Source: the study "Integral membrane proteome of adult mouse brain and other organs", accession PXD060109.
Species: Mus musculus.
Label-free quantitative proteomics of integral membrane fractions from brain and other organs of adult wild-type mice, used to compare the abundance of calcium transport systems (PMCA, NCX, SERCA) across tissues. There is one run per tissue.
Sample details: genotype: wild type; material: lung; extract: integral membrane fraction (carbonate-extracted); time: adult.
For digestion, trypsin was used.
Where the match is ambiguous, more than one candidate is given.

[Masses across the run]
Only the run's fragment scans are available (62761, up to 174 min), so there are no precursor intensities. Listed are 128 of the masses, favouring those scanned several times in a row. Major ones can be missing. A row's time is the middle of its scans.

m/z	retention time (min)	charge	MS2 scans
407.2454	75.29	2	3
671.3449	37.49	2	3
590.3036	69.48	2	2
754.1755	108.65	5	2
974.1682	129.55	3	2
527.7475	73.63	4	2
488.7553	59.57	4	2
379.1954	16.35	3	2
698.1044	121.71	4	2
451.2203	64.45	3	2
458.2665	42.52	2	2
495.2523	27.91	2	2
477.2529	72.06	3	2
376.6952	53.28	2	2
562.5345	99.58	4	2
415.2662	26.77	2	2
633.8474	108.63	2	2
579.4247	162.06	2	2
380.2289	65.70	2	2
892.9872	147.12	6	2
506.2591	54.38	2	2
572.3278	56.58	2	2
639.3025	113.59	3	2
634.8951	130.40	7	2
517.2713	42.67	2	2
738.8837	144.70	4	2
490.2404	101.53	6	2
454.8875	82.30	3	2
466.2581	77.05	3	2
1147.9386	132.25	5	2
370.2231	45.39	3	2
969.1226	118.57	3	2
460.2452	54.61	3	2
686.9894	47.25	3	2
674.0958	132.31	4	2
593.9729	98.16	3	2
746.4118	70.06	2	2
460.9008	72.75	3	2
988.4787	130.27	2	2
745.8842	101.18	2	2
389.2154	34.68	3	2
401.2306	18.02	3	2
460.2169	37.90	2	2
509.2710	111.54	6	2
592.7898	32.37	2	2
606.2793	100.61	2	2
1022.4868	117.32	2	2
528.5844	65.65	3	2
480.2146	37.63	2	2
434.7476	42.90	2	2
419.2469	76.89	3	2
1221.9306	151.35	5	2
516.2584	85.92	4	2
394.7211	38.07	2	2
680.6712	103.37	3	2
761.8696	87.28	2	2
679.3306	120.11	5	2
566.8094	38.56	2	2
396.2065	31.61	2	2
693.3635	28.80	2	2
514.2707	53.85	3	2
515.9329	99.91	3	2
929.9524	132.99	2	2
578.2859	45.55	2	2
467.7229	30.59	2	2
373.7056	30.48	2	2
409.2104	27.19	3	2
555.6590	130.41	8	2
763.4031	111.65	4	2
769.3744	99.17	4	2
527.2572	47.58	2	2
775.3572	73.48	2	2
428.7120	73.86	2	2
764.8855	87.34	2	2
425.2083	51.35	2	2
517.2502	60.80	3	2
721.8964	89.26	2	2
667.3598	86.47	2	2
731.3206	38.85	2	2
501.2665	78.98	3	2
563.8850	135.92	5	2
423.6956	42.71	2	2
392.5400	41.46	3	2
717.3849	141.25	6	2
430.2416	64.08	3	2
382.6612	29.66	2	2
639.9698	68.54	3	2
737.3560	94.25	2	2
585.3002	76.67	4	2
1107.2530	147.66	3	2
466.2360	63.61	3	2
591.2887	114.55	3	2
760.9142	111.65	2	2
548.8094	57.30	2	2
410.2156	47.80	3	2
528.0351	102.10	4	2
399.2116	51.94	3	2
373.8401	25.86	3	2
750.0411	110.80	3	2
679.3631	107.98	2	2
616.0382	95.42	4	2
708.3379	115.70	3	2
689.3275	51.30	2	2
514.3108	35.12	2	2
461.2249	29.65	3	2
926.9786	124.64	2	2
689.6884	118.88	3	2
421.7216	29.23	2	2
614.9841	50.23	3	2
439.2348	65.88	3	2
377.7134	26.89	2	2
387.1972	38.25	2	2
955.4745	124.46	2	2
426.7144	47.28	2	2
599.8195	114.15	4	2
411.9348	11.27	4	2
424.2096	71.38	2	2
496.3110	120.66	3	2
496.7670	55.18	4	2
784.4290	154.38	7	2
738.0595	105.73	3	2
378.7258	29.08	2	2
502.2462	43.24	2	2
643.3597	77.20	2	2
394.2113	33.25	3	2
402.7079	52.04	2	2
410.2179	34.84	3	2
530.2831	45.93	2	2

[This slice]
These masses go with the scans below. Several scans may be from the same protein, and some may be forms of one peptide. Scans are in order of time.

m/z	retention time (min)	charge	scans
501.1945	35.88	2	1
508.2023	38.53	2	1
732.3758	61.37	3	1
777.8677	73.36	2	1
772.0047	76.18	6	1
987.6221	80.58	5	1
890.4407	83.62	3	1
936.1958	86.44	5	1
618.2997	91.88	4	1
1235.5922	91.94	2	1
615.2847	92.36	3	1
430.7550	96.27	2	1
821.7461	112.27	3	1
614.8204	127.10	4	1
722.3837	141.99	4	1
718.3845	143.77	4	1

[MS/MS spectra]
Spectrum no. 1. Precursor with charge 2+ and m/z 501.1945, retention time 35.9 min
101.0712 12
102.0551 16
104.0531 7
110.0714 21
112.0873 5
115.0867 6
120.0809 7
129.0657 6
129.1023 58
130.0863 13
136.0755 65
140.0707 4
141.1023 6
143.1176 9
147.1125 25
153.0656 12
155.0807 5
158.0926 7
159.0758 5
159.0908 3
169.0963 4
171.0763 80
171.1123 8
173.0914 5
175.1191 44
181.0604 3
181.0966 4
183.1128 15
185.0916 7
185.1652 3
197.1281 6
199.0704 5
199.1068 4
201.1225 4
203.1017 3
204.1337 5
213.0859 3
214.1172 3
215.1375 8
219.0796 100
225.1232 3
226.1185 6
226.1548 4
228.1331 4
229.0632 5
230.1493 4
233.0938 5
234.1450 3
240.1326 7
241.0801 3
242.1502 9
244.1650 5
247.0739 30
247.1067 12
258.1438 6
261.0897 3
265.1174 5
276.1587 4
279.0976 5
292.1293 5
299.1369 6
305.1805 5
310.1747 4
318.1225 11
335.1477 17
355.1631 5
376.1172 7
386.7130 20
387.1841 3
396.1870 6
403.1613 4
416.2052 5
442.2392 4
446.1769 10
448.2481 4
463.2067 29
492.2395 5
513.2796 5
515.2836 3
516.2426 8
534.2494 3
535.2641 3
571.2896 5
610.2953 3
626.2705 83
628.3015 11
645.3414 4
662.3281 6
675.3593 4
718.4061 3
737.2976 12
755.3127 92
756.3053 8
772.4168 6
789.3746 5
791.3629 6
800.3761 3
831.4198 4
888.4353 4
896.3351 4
Putative peptide: DMEYQC[+57.0215]R
Confidence: 99%
From: Platelet endothelial cell adhesion molecule (Pecam1, Q08481)
Assigned peaks:
219.08: a2
755.31: y5
626.27: y4
136.08: Y immonium
175.12: y1
247.07: b2
463.21: y3
335.15: y2
102.06: E immonium
737.30: y5-H2O
101.07: Q immonium
318.12: y2-NH3
446.18: y3-NH3
376.12: b3
104.05: M immonium
158.09: y1-NH3
229.06: b2-H2O
292.13: int(YQ)
112.09: R-NH3 immonium
233.09: int(ME-CO)
261.09: int(ME)

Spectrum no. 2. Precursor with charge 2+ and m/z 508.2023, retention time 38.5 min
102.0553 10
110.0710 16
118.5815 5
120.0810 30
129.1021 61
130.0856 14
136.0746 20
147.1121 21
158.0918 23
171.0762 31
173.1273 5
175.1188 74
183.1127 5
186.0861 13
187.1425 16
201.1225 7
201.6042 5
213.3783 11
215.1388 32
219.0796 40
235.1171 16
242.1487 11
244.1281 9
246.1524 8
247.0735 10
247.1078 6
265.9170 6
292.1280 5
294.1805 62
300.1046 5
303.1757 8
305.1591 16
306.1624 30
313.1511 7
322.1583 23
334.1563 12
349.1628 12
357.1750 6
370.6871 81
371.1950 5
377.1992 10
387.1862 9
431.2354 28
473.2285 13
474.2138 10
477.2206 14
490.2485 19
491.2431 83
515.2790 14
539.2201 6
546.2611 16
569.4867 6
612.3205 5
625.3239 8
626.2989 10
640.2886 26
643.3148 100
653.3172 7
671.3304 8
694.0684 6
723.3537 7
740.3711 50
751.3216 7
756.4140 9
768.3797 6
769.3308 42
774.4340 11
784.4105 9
Compared with scan 1, this peptide measures about 14.02 Da heavier. The peaks in common include that scan's b2 and y1. Shifted by that mass: scan 1's y2 to 349.16, y3 to 477.22, y4 to 640.29, y5 to 769.33.
Putative peptide: DMEYQC[+71.0371]R
Confidence: 75%
From: Platelet endothelial cell adhesion molecule (Pecam1, Q08481), if the peptide is right
Assigned peaks:
175.12: y1
769.33: y5
219.08: a2
640.29: y4
158.09: y1-NH3
136.07: Y immonium
477.22: y3
349.16: y2
102.06: E immonium
247.07: b2
751.32: y5-H2O

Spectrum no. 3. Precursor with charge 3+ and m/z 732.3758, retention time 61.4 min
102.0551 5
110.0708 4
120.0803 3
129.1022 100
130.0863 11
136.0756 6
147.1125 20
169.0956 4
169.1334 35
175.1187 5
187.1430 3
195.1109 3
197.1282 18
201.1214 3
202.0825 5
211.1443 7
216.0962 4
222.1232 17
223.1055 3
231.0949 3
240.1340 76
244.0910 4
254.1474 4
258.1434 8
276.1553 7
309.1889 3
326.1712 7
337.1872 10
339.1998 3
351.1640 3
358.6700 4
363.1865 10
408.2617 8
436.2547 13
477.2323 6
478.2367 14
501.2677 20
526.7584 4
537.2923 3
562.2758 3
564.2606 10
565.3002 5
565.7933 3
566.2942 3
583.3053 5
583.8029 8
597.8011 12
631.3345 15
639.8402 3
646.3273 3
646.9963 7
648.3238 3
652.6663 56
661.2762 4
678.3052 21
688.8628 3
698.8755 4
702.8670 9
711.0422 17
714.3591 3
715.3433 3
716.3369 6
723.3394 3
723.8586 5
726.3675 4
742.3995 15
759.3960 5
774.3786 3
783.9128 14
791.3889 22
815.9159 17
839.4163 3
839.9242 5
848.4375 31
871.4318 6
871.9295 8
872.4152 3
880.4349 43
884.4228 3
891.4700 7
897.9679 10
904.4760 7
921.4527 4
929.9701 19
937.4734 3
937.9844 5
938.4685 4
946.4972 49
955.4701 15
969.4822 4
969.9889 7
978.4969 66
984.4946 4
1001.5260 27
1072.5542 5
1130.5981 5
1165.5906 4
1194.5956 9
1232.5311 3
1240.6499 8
Putative peptide: [-17.0265]-QKPVEM[+15.9949]SRPAAPLLNSNSEK
Confidence: 99%
From: Platelet endothelial cell adhesion molecule (Pecam1, Q08481)
Assigned peaks:
129.10: y1-H2O
240.13: b2
978.50: y18(2+)
652.67: y18(3+)
946.50: y18-CH4SO(2+)
880.43: y16(2+)
169.13: int(PV-CO)
848.44: y16-CH4SO(2+)
1001.53: y9
791.39: y7
678.31: y6
147.11: y1
501.27: y9(2+)
929.97: y17(2+)
197.13: int(PV)
711.04: precursor-CH4SO(3+)
222.12: b2-H2O
815.92: y15(2+)
742.40: y14(2+)
955.47: b8
478.24: b8(2+)
783.91: y15-CH4SO(2+)
436.25: b4
597.80: b11(2+)
130.09: y1-NH3
897.97: y17-CH4SO(2+)
337.19: b3
363.19: y3
564.26: y5
1194.60: b11
702.87: b13(2+)
258.14: y2-H2O
871.93: y16-NH3(2+)
408.26: a4
1240.65: y12
904.48: y8
326.17: int(PVE)
969.99: y18-NH3(2+)
891.47: b8-CH4SO
211.14: int(PL)
276.16: y2
477.23: y4
716.34: int(PVEM[+15.9949]SR)
871.43: y16-H2O(2+)
102.06: E immonium
1130.60: b11-CH4SO
1072.55: y10
202.08: int(NS)
565.30: b5
969.48: y18-H2O(2+)
726.37: precursor-H2O(3+)
698.88: y13(2+)
921.45: y17-NH3(2+)
661.28: y6-NH3
526.76: b9(2+)
169.10: b3(2+)
984.49: y9-NH3
562.28: b10(2+)
309.19: a3
646.33: b12(2+)
223.11: b2-NH3

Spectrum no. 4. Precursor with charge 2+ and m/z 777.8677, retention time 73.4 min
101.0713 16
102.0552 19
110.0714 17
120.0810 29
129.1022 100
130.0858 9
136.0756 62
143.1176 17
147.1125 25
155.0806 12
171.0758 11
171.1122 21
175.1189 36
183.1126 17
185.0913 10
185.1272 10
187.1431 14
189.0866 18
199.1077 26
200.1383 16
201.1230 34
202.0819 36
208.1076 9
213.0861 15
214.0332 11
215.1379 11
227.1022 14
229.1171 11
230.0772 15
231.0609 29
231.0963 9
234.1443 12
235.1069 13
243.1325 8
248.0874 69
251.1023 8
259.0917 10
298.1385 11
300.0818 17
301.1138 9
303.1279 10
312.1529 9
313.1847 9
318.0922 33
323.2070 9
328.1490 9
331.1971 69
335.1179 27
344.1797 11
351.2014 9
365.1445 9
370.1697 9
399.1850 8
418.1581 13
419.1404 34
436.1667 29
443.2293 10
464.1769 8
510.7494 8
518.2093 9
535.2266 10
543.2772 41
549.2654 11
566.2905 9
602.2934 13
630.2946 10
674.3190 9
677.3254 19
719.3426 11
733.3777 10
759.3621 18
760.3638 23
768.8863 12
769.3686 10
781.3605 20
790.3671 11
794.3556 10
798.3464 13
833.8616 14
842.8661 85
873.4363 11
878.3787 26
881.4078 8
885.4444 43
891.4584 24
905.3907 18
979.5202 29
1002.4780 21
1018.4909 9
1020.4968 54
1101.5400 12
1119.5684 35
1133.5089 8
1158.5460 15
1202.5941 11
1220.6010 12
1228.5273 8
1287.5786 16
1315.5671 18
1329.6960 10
Putative peptide: AKSDFQTLEVTSND
Confidence: 99%
From: Platelet endothelial cell adhesion molecule (Pecam1, Q08481)
Assigned peaks:
248.09: y2
1020.50: b9
1119.57: b10
419.14: y4-NH3
318.09: y3-NH3
120.08: F immonium
231.06: y2-NH3
436.17: y4
335.12: y3
891.46: b8
760.36: b7-H2O
1002.48: b9-H2O
102.06: E immonium
677.33: b6
759.36: y7-H2O
183.11: b2-NH3
200.14: b2
101.07: Q immonium
230.08: y2-H2O
602.29: b11-NH3(2+)
418.16: y4-H2O
1101.54: b10-H2O
1220.60: b11
1202.59: b11-H2O
549.27: b5
873.44: b8-H2O
344.18: int(TLE)
303.13: int(TSN)
535.23: y5
518.21: y5-NH3
510.75: b9(2+)

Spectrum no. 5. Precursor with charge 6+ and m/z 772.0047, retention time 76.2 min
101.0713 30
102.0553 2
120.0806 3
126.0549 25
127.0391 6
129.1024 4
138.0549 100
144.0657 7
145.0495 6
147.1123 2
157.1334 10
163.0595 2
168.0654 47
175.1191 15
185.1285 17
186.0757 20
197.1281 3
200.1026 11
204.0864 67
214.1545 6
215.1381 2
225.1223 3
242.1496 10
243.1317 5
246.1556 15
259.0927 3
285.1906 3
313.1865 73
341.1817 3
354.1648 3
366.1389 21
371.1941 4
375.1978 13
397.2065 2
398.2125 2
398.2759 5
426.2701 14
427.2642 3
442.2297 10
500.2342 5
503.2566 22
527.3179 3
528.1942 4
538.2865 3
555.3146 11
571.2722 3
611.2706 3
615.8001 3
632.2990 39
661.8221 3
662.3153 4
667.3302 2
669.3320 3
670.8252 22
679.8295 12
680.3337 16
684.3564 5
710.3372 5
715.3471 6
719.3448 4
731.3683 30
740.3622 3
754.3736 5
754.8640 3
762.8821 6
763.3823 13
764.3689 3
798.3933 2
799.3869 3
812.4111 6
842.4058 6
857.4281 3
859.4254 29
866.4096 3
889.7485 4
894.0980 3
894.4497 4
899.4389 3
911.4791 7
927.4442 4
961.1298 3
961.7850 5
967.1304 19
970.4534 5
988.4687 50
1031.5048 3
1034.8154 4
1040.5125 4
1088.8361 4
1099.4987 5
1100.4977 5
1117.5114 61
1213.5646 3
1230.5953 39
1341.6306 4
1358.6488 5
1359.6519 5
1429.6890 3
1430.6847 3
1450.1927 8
Putative peptide: EKEDRPFHQAVVNDTQAFWHNK carrying about 1931 Da of N-glycan of unsettled composition
Confidence: 90%
From: Platelet endothelial cell adhesion molecule (Pecam1, Q08481)
Assigned peaks:
138.05: ox HexNAc fragment
313.19: int(VVN)
204.09: ox HexNAc
168.07: ox HexNAc-2H2O
632.30: b16(3+)
101.07: Q immonium
731.37: y5
366.14: ox HexHexNAc
186.08: ox HexNAc-H2O
967.13: Y1(3+)
680.33: y11(2+)
1450.19: Y1(2+)
144.07: ox HexNAc fragment
1359.65: y11
129.10: y1-H2O
1088.84: Y3(3+)
528.19: ox Hex2HexNAc
1034.82: Y2(3+)
1341.63: y11-H2O
669.33: b11(2+)
899.44: Y0(3+)
120.08: F immonium
538.29: int(RPFH)
1031.50: y8
102.06: a1
398.21: y3
147.11: y1

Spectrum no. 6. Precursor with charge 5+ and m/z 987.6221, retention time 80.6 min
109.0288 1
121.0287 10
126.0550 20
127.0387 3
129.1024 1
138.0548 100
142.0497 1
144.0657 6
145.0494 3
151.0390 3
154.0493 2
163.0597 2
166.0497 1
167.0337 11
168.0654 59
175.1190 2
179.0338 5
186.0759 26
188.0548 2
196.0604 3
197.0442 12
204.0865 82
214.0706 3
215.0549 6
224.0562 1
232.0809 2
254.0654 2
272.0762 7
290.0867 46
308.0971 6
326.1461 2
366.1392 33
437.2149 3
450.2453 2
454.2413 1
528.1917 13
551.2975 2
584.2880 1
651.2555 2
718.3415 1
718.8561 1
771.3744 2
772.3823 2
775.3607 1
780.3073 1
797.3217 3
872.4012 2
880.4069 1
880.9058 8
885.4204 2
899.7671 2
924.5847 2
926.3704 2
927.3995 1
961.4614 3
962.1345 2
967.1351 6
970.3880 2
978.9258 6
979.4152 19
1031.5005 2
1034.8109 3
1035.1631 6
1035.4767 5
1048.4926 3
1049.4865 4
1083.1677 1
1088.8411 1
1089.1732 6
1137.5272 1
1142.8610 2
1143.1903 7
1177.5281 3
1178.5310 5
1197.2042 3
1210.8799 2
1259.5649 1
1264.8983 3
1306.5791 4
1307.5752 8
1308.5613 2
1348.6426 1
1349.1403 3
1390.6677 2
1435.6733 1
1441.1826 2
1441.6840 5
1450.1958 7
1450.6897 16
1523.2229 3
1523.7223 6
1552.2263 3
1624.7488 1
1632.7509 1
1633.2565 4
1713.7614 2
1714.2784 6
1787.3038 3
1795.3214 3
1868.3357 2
Putative peptide: no reliable match

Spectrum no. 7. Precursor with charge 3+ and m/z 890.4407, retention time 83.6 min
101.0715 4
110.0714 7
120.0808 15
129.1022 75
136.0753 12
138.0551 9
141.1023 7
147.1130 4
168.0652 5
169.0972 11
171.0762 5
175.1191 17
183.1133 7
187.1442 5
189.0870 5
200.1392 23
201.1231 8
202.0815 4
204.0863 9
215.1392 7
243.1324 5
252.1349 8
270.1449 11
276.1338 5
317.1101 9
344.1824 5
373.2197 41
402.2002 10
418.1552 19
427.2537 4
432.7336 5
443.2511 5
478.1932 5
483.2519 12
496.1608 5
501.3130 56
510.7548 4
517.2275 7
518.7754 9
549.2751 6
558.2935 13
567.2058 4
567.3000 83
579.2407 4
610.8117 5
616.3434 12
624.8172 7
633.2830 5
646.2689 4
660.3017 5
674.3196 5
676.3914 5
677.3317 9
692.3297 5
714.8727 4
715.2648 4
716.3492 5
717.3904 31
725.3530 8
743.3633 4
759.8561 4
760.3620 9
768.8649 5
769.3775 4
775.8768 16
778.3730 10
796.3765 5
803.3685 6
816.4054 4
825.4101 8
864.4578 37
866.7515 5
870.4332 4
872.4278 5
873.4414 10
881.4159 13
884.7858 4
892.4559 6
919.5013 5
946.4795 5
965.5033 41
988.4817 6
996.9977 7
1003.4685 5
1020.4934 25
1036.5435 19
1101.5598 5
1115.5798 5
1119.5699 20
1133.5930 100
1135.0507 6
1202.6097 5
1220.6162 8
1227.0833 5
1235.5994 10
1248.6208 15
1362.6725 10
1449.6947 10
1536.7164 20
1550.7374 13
Against scan 4, this peptide measures about 1114.58 Da heavier. Recurring here: that scan's b2, b5, b6, b9, b9(2+), b10 and b11. Shifted by that mass: scan 4's y2 to 1362.67 (y12 here), y3 to 1449.69 (y13 here), y4 to 1550.74 (y14 here).
Putative peptide: AKSDFQTLEVTSNDPATFTDKPTR
Confidence: 98%
From: Platelet endothelial cell adhesion molecule (Pecam1, Q08481)
Assigned peaks:
1133.59: y10
567.30: y10(2+)
501.31: y4
373.22: y3
965.50: y8
864.46: y7
717.39: y6
1020.49: b9
200.14: b2
1536.72: b14
1119.57: b10
1036.54: y9
418.16: int(TSND)
175.12: y1
775.88: y14(2+)
1248.62: y11
120.08: F immonium
1550.74: y14
881.42: y16-NH3(2+)
558.29: y10-H2O(2+)
483.25: y8(2+)
616.34: y5
270.14: b3-NH3
169.10: int(PA)
402.20: b4
873.44: b8-H2O
1235.60: y22(2+)
778.37: b7
1449.69: y13
1362.67: y12
317.11: int(SND)
677.33: b6
518.78: y9(2+)
760.36: b7-H2O
825.41: y15(2+)
1220.62: b11
725.35: y13(2+)
201.12: int(VT)
215.14: int(TL)
997.00: y18(2+)
141.10: int(PA-CO)
183.11: b2-NH3
624.82: y11(2+)
988.48: y18-NH3(2+)
549.28: b5
276.13: int(FQ)
610.81: b11(2+)
1227.08: y22-NH3(2+)
1115.58: y10-H2O
1003.47: b9-NH3
660.30: b6-NH3
187.14: int(TL-CO)
946.48: y17(2+)
171.08: int(TS-H2O)
443.25: int(TLEV)
432.73: y7(2+)
1202.61: b11-H2O
189.09: int(TS)
716.35: y13-H2O(2+)
1101.56: b10-H2O
768.86: b14(2+)
344.18: int(TLE)
478.19: int(SDFQ)
243.13: int(LE)
202.08: int(SN)
510.75: b9(2+)
759.86: b14-H2O(2+)
101.07: Q immonium
816.41: y15-H2O(2+)

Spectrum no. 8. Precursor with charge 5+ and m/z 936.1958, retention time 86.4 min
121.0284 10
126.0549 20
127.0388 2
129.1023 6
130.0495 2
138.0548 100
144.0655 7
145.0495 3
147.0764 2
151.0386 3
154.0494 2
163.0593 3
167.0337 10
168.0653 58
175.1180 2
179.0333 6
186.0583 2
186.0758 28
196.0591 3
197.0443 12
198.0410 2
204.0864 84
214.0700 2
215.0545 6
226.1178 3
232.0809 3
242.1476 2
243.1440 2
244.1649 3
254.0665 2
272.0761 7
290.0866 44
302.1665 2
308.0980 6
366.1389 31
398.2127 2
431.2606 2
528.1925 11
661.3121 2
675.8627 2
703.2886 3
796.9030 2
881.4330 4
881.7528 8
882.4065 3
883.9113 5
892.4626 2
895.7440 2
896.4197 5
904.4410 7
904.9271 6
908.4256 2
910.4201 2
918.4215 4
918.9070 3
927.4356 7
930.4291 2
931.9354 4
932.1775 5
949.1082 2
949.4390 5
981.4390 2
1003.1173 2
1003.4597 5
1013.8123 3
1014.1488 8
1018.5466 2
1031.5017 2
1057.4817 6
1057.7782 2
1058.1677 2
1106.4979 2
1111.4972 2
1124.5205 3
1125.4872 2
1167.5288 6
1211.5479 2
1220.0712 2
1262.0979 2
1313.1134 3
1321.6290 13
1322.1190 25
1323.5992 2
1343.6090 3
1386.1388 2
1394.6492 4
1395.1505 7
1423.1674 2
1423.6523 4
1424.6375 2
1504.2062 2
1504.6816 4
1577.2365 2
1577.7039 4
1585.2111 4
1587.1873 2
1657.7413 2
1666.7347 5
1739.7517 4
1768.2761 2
Putative peptide: EDRPFHQAVVN[+2237.7827]DTQAFWHNK
Confidence: 90%
From: Platelet endothelial cell adhesion molecule (Pecam1, Q08481)
Assigned peaks:
138.05: ox HexNAc fragment
204.09: ox HexNAc
168.07: ox HexNAc-2H2O
290.09: ox NeuGc-H2O
366.14: ox HexHexNAc
186.08: ox HexNAc-H2O
1321.63: Y1(2+)
528.19: ox Hex2HexNAc
144.07: ox HexNAc fragment
1395.15: Y1+Fuc(2+) M+1
308.10: ox NeuGc
129.10: y1-H2O
949.44: Y2(3+) M+1
1003.46: Y3(3+) M+1
1585.21: Y4(2+)
881.43: Y1(3+)
1394.65: Y1+Fuc(2+)
981.44: b8
949.11: Y2(3+)
1504.21: Y3(2+)
910.42: b7
398.21: y3
1220.07: Y0(2+)
1031.50: y8
1423.17: Y2(2+)
243.14: y2-H2O
661.31: Y1(4+)
1003.12: Y3(3+)

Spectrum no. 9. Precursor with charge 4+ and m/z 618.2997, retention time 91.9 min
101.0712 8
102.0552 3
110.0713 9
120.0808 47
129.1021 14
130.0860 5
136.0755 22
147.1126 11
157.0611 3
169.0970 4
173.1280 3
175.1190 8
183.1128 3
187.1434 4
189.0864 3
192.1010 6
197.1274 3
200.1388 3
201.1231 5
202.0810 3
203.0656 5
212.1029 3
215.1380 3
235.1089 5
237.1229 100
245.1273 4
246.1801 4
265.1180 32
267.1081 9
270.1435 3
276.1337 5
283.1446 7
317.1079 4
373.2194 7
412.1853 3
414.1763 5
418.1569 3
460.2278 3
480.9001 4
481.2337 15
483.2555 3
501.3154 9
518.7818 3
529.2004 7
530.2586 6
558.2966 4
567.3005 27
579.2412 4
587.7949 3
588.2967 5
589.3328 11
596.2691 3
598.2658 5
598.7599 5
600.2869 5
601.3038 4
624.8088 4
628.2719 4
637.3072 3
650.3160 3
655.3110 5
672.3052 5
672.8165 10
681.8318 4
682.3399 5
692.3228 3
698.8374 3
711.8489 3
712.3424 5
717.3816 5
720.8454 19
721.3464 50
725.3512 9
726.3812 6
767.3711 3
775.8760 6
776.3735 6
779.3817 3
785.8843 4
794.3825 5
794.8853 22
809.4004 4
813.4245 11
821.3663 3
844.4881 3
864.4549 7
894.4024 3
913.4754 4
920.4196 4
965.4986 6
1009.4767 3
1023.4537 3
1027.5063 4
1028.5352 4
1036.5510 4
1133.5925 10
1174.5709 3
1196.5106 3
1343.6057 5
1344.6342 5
Against scan 7, the neutral mass is about 199.13 Da lighter. The peaks in common include scan 7's y8, y8(2+), y9, y10, y10(2+), y11(2+), y13(2+) and y14(2+). Shifted by that mass: that scan's b4 to 203.07 (b2 here), b7 to 579.24 (b5 here), b9 to 821.37 (b7 here).
Putative peptide: SDFQTLEVTSNDPATFTDKPTR
Confidence: 99%
From: Platelet endothelial cell adhesion molecule (Pecam1, Q08481)
Assigned peaks:
120.08: F immonium
567.30: y10(2+)
1133.59: y10
501.32: y4
725.35: y13(2+)
101.07: Q immonium
175.12: y1
864.45: y7
373.22: y3
776.37: y14(2+) M+1
965.50: y8
775.88: y14(2+)
203.07: b2
682.34: y12(2+) M+1
717.38: y6
624.81: y11(2+)
558.30: y10-H2O(2+)
579.24: b5
681.83: y12(2+)
317.11: int(SND)
1036.55: y9
418.16: int(TSND)
692.32: b6
102.06: E immonium
270.14: int(PAT)
821.37: b7
483.26: y8(2+)

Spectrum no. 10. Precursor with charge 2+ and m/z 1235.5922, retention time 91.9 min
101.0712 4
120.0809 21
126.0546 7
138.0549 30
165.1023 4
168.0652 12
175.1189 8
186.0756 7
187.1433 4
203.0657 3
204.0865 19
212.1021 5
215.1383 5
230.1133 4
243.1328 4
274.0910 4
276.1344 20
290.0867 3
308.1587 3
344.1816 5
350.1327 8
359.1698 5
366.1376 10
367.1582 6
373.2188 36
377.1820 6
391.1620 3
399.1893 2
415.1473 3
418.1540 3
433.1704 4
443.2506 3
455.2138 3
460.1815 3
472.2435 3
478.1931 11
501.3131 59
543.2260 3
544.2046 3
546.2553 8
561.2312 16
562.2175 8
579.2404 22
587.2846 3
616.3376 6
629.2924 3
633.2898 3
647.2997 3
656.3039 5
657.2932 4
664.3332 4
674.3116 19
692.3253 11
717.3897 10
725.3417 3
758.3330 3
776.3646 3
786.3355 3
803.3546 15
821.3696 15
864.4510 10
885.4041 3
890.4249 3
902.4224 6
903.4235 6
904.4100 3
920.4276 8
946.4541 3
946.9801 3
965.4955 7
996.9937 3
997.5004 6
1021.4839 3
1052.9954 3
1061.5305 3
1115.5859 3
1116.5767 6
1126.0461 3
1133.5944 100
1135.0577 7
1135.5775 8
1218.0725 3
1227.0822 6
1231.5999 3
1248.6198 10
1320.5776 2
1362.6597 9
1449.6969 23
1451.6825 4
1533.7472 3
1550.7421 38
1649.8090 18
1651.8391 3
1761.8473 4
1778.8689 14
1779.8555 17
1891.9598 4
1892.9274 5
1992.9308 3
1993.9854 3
The same neutral mass as scan 9, at another charge and at about the same time. The peaks in common include scan 9's y1, y3, y4, y6, y7, y8, y10 and y13(2+).
Putative peptide: SDFQTLEVTSNDPATFTDKPTR
Confidence: 99%
From: Platelet endothelial cell adhesion molecule (Pecam1, Q08481)
Assigned peaks:
1133.59: y10
501.31: y4
1550.74: y14
373.22: y3
1449.70: y13
579.24: b5
120.08: F immonium
276.13: int(FQ)
674.31: b6-H2O
1649.81: y15
561.23: b5-H2O
821.37: b7
803.35: b7-H2O
1778.87: y16
692.33: b6
478.19: b4
1248.62: y11
717.39: y6
864.45: y7
1362.66: y12
350.13: b3
562.22: b5-NH3
920.43: b8
175.12: y1
965.50: y8
903.42: b8-H2O M+1
1116.58: y10-NH3
1227.08: precursor-NH3(2+)
377.18: int(FQT)
902.42: b8-H2O
997.50: y18(2+) M+1
616.34: y5
344.18: int(TLE)
212.10: int(QT-H2O)
215.14: int(TL)
359.17: int(FQT-H2O)
243.13: int(LE)
230.11: int(QT)
187.14: int(TL-CO)
1761.85: y16-NH3
101.07: Q immonium
664.33: a6
1891.96: y17
443.25: int(TLEV)
460.18: b4-H2O
633.29: int(PATFTD)
1021.48: b9
1115.59: y10-H2O
203.07: b2
996.99: y18(2+)
1126.05: y20-NH3(2+)
1231.60: y11-NH3
418.15: int(TSND)
725.34: y13(2+)
391.16: int(DFQ)

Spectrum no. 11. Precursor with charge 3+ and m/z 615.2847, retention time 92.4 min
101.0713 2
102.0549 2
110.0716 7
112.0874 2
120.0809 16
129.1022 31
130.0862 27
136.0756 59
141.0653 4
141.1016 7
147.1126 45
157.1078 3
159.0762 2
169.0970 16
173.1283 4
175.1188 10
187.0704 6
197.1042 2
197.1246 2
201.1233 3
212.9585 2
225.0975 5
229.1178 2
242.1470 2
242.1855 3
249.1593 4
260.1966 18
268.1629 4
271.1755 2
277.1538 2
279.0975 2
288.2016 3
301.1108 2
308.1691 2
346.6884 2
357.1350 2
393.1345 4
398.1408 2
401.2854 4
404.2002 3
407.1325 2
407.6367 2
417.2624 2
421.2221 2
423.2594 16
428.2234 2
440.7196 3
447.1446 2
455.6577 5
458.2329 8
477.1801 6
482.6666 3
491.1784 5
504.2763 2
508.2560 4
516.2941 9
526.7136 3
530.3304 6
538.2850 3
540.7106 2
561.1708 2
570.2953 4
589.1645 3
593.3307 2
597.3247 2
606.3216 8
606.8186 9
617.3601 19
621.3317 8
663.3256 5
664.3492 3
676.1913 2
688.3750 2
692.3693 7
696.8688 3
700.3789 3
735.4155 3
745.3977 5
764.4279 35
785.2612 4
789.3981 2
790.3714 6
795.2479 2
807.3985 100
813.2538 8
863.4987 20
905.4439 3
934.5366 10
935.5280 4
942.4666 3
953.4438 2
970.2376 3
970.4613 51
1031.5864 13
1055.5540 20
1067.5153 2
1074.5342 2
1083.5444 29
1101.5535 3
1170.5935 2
Putative peptide: ADNC[+47.9847]HSHPAVFSEILR
Confidence: 90%
From: Platelet endothelial cell adhesion molecule (Pecam1, Q08481)
Assigned peaks:
764.43: y6
863.50: y7
617.36: y5
120.08: F immonium
1031.59: y9
934.54: y8
175.12: y1
516.29: y9(2+)
813.25: b7
110.07: H immonium
187.07: b2
530.33: y4
455.66: b8(2+)
491.18: b9(2+)
785.26: a7
268.16: int(PAV)
401.29: y3
696.87: y12(2+)
589.16: b5
288.20: y2
157.11: y1-H2O
482.67: b9-NH3(2+)
795.25: b7-H2O
447.14: b8-NH3(2+)
271.18: y2-NH3
676.19: b6
102.05: E immonium
540.71: b10(2+)
112.09: R-NH3 immonium
561.17: a5
407.13: b7(2+)
301.11: b3
159.08: a2

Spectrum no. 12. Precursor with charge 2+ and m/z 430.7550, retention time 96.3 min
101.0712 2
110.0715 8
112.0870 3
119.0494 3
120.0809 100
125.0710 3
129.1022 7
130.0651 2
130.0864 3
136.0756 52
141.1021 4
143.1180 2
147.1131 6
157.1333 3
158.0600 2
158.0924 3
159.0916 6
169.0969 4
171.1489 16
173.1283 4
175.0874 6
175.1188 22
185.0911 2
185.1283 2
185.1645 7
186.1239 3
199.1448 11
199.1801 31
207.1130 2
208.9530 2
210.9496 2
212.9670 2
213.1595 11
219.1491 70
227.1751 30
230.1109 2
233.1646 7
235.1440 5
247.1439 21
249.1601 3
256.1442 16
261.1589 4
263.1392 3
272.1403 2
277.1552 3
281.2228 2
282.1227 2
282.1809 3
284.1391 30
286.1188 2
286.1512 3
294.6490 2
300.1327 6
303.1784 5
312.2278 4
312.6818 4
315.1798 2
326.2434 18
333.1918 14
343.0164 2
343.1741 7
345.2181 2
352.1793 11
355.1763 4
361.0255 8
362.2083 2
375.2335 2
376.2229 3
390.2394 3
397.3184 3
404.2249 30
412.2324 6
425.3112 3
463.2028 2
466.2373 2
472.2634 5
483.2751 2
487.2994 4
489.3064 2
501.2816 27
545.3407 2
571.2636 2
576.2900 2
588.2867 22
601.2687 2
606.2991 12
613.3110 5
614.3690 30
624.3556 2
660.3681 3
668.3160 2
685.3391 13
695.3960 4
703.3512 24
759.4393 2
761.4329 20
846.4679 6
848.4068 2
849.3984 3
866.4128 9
Putative peptide: VFLAPWK
Confidence: 99%
From: Platelet endothelial cell adhesion molecule (Pecam1, Q08481)
Assigned peaks:
120.08: F immonium
219.15: a2
614.37: y5
501.28: y4
247.14: b2
761.43: y6
333.19: y2
129.10: y1-H2O
147.11: y1
159.09: W immonium
412.23: y3-H2O
355.18: int(APW)
130.09: y1-NH3
282.18: int(LAP)
315.18: y2-H2O

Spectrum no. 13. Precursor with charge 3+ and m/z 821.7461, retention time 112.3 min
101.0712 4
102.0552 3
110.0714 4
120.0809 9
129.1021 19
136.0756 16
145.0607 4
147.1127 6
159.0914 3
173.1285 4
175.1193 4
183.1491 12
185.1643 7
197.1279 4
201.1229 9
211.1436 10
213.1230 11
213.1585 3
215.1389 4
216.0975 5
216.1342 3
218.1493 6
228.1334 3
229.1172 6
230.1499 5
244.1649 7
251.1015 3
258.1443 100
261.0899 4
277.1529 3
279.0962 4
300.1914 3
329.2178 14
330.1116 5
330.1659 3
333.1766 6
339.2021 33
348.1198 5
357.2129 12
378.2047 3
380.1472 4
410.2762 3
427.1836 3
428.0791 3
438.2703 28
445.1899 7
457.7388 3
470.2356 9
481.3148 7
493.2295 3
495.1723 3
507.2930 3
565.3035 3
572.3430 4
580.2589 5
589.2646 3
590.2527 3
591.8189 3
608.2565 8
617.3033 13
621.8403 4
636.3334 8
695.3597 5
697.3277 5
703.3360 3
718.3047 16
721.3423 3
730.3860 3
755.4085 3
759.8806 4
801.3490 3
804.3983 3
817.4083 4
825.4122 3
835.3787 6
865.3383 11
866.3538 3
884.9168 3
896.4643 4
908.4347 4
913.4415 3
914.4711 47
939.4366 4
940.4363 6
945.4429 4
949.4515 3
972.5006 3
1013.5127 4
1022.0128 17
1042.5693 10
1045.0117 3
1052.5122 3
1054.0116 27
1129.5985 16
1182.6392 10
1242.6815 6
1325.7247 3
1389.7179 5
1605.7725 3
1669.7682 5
Putative peptide: SGLVPIQVC[+47.9847]EM[+15.9949]LSKPSIFHDAK
Confidence: 90%
From: Platelet endothelial cell adhesion molecule (Pecam1, Q08481)
Assigned peaks:
258.14: b3
914.47: y8
339.20: b4-H2O
438.27: int(VPIQ)
1054.01: y18(2+)
129.10: y1-H2O
1022.01: y18-CH4SO(2+)
718.30: int(PIQVC[+47.9847]E)
1129.60: y10
329.22: a4
617.30: y5
183.15: int(PI-CO)
357.21: b4
211.14: int(PI)
1042.57: y9
201.12: y2-NH3
470.24: y4
120.08: F immonium
185.16: int(LV-CO)
147.11: y1
333.18: y3
1242.68: y11
218.15: y2
940.44: y16-NH3(2+)
835.38: y14(2+)
695.36: y12(2+)
697.33: int(PSIFHD)
230.15: a3
1389.72: y12
101.07: Q immonium
110.07: H immonium
145.06: b2
759.88: y13(2+)
197.13: int(VP)
896.46: y8-H2O
621.84: y11(2+)
589.26: int(PIQVC[+47.9847])
457.74: y8(2+)
213.16: int(LV)
1325.72: y12-CH4SO
565.30: y10(2+)
730.39: y6
428.08: int(C[+47.9847]EM[+15.9949])
216.13: int(SK)
884.92: y15(2+)
1045.01: y18-H2O(2+)
228.13: int(QV)
102.06: E immonium

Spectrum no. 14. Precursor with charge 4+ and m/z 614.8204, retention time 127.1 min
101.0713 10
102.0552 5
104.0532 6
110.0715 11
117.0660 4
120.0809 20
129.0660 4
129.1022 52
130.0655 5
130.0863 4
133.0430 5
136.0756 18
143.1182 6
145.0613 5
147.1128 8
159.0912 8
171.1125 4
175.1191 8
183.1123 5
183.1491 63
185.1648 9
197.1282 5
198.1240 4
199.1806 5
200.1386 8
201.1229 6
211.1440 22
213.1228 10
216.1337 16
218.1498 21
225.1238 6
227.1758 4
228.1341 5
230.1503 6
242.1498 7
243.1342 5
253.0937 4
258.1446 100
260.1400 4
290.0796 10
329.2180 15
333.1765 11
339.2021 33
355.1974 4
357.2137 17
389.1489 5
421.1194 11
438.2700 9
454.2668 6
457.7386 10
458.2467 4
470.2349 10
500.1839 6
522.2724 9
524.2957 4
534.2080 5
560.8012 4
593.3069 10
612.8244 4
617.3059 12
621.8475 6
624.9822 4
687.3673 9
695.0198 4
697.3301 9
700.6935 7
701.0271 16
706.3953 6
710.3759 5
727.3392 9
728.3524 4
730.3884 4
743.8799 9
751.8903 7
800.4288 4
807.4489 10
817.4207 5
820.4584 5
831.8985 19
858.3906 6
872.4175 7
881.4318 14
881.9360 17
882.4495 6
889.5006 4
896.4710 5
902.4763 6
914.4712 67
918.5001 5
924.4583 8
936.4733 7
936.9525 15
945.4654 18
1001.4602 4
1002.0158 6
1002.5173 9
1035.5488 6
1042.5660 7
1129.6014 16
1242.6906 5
Against scan 13, the neutral mass is about 6.96 Da lighter. Shared peaks include scan 13's y5, y6, y8, y8(2+), y9, y10, y11 and y11(2+). Moved by the same mass, divided by the ion's charge: that scan's y14(2+) to 831.90, y15(2+) to 881.43.
Putative peptide: SGLVPIQVC[+57.0215]EMLSKPSIFHDAK
Confidence: 99%
From: Platelet endothelial cell adhesion molecule (Pecam1, Q08481)
Assigned peaks:
258.14: b3
914.47: y8
183.15: int(PI-CO)
129.10: y1-H2O
339.20: b4-H2O
211.14: int(PI)
218.15: y2
120.08: F immonium
831.90: y14(2+)
945.47: y16(2+)
357.21: b4
881.94: y15(2+) M+1
701.03: y18(3+) M+1
216.13: int(SK)
1129.60: y10
329.22: a4
936.95: y16-NH3(2+)
881.43: y15(2+)
617.31: y5
421.12: int(C[+57.0215]EM)
110.07: H immonium
333.18: y3
290.08: int(C[+57.0215]E)
470.23: y4
101.07: Q immonium
457.74: y8(2+)
438.27: int(VPIQ)
697.33: int(PSIFHD)
1002.52: y17(2+) M+1
687.37: y12(2+)
200.14: y2-H2O
147.11: y1
700.69: y18(3+)
1042.57: y9
751.89: y13(2+)
936.47: y16-H2O(2+)
242.15: int(IQ)
104.05: M immonium
1002.02: y17(2+)
143.12: int(GL-CO)
621.85: y11(2+)
454.27: b5
201.12: y2-NH3
230.15: a3
197.13: int(VP)
228.13: int(QV)
145.06: b2
1242.69: y11
133.04: C(cam) immonium
534.21: int(C[+57.0215]EML)
102.06: E immonium
896.47: y8-H2O
389.15: int(VC[+57.0215]E)
817.42: y7
253.09: int(HD)
171.11: int(GL)
117.07: a2
130.09: y1-NH3
198.12: int(SK-H2O)
730.39: y6

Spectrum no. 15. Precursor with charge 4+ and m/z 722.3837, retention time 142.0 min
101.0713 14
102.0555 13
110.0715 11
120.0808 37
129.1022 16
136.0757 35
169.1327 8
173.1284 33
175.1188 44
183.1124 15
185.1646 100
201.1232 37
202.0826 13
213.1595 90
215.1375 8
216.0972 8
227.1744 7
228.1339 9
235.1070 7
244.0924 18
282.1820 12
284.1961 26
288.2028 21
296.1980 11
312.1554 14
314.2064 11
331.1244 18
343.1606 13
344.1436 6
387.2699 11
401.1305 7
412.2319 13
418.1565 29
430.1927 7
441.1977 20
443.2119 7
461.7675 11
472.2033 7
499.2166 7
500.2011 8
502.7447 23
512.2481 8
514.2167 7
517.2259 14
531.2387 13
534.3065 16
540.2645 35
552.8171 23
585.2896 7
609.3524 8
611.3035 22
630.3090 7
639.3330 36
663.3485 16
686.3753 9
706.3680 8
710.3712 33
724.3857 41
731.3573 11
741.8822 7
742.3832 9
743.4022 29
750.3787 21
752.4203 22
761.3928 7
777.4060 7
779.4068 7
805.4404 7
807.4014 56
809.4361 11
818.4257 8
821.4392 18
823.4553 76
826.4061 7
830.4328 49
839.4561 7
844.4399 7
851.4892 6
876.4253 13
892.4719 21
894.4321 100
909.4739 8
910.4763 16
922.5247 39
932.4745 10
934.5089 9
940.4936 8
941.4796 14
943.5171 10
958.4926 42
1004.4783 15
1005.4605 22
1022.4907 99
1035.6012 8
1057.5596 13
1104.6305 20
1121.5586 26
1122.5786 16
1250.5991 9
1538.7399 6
Putative peptide: VIAPVDEVVISILSSNEVQSGSEM[+15.9949]VLR
Confidence: 99%
From: Platelet endothelial cell adhesion molecule (Pecam1, Q08481)
Assigned peaks:
185.16: a2
894.43: y8
1022.49: y9
213.16: b2
823.46: b8
807.40: y7
830.43: y8-CH4SO
175.12: y1
958.49: y9-CH4SO
724.39: b7
922.52: b9
201.12: int(IS)
639.33: int(PVDEVV)
540.26: int(PVDEV)
173.13: int(IS-CO)
418.16: int(SSNE)
743.40: y7-CH4SO
284.20: b3
1121.56: y10
502.74: y9-H2O(2+)
1005.46: y9-NH3
288.20: y2
750.38: y6
441.20: int(PVDE)
1104.63: b11-H2O
244.09: int(NE)
331.12: int(SNE)
534.31: y4
663.35: y5
183.11: int(IS-H2O)
1004.48: y9-H2O
101.07: Q immonium
312.16: int(PVD)
102.06: E immonium
1057.56: y10-CH4SO
343.16: int(NEV)
876.43: y8-H2O
202.08: int(SN)
282.18: int(IAP)
387.27: y3
296.20: int(ISI-H2O)
314.21: int(ISI)
1250.60: y11
228.13: int(VQ)
1035.60: b10
216.10: int(QS)
826.41: y15(2+)
805.44: b8-H2O
227.17: int(IL)
443.21: int(VDEV)
430.19: int(SNEV)
344.14: int(VDE)

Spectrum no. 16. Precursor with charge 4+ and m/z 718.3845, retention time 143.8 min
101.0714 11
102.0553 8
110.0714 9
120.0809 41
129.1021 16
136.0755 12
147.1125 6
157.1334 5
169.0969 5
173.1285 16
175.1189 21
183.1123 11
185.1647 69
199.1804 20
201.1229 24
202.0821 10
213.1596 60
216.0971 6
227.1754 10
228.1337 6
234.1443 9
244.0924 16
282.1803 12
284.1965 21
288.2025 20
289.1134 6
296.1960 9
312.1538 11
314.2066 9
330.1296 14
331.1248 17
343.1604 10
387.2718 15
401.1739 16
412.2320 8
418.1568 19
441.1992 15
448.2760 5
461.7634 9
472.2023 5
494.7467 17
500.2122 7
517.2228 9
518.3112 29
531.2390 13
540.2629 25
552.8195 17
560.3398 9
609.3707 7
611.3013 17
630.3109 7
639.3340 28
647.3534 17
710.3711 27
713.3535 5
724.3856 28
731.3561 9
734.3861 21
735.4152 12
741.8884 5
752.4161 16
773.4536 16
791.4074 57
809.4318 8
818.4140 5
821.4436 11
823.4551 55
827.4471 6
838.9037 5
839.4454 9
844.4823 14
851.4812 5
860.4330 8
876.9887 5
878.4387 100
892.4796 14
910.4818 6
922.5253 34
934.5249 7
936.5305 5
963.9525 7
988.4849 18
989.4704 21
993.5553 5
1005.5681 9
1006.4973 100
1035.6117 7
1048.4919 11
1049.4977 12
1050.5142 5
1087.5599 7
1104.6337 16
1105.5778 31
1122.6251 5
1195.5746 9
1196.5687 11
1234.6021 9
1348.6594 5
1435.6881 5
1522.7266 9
Relative to scan 15, this peptide measures about 16.00 Da lighter. Recurring here: that scan's b3, b7, b8, b9, b10, y1, y2 and y3. Moved by the same mass: scan 15's y4 to 518.31, y5 to 647.35, y6 to 734.39, y7 to 791.41, y8 to 878.44.
Putative peptide: VIAPVDEVVISILSSNEVQSGSEMVLR
Confidence: 99%
From: Platelet endothelial cell adhesion molecule (Pecam1, Q08481)
Assigned peaks:
878.44: y8
1006.50: y9
185.16: a2
213.16: b2
791.41: y7
823.46: b8
922.53: b9
518.31: y4
639.33: int(PVDEVV)
724.39: b7
540.26: int(PVDEV)
201.12: int(IS)
734.39: y6
284.20: b3
175.12: y1
989.47: y9-NH3
199.18: int(IL-CO)
288.20: y2
418.16: int(SSNE)
988.48: y9-H2O
494.75: y9-H2O(2+)
331.12: int(SNE)
647.35: y5
244.09: int(NE)
1104.63: b11-H2O
173.13: int(IS-CO)
441.20: int(PVDE)
387.27: y3
282.18: int(IAP)
183.11: int(IS-H2O)
101.07: Q immonium
312.15: int(PVD)
202.08: int(SN)
343.16: int(NEV)
227.18: int(IL)
1234.60: y11
314.21: int(ISI)
1522.73: y14
296.20: int(ISI-H2O)
860.43: y8-H2O
102.06: E immonium
1035.61: b10
1087.56: y10-H2O
228.13: int(VQ)
216.10: int(QS)
289.11: int(SSN)
1348.66: y12
1435.69: y13
169.10: int(AP)

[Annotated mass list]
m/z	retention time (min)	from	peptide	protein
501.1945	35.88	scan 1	DMEYQC[+57.0215]R	Pecam1
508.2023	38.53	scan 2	DMEYQC[+71.0371]R (uncertain)	Pecam1, if the peptide is right
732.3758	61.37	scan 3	[-17.0265]-QKPVEM[+15.9949]SRPAAPLLNSNSEK	Pecam1
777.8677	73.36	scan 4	AKSDFQTLEVTSND	Pecam1
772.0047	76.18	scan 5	EKEDRPFHQAVVNDTQAFWHNK with an N-glycan of about 1931 Da, composition not settled	Pecam1
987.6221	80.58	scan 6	unlabelled	-
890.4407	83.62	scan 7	AKSDFQTLEVTSNDPATFTDKPTR	Pecam1
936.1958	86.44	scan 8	EDRPFHQAVVN[+2237.7827]DTQAFWHNK	Pecam1
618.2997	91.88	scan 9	SDFQTLEVTSNDPATFTDKPTR	Pecam1
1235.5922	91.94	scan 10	SDFQTLEVTSNDPATFTDKPTR	Pecam1
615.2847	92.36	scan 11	ADNC[+47.9847]HSHPAVFSEILR	Pecam1
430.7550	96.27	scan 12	VFLAPWK	Pecam1
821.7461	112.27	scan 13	SGLVPIQVC[+47.9847]EM[+15.9949]LSKPSIFHDAK	Pecam1
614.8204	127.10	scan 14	SGLVPIQVC[+57.0215]EMLSKPSIFHDAK	Pecam1
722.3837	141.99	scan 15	VIAPVDEVVISILSSNEVQSGSEM[+15.9949]VLR	Pecam1
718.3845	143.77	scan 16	VIAPVDEVVISILSSNEVQSGSEMVLR	Pecam1

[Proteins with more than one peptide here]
- Scans 1, 3, 4, 5, 7, 8, 9, 10, 11, 12, 13, 14, 15 and 16: 11 peptides of Platelet endothelial cell adhesion molecule (Pecam1, Q08481). These scans cover residues 386-407, 436-482, 485-511, 528-549, 583-589 and 621-640 of its 727 residues. Scan 2 may belong here too.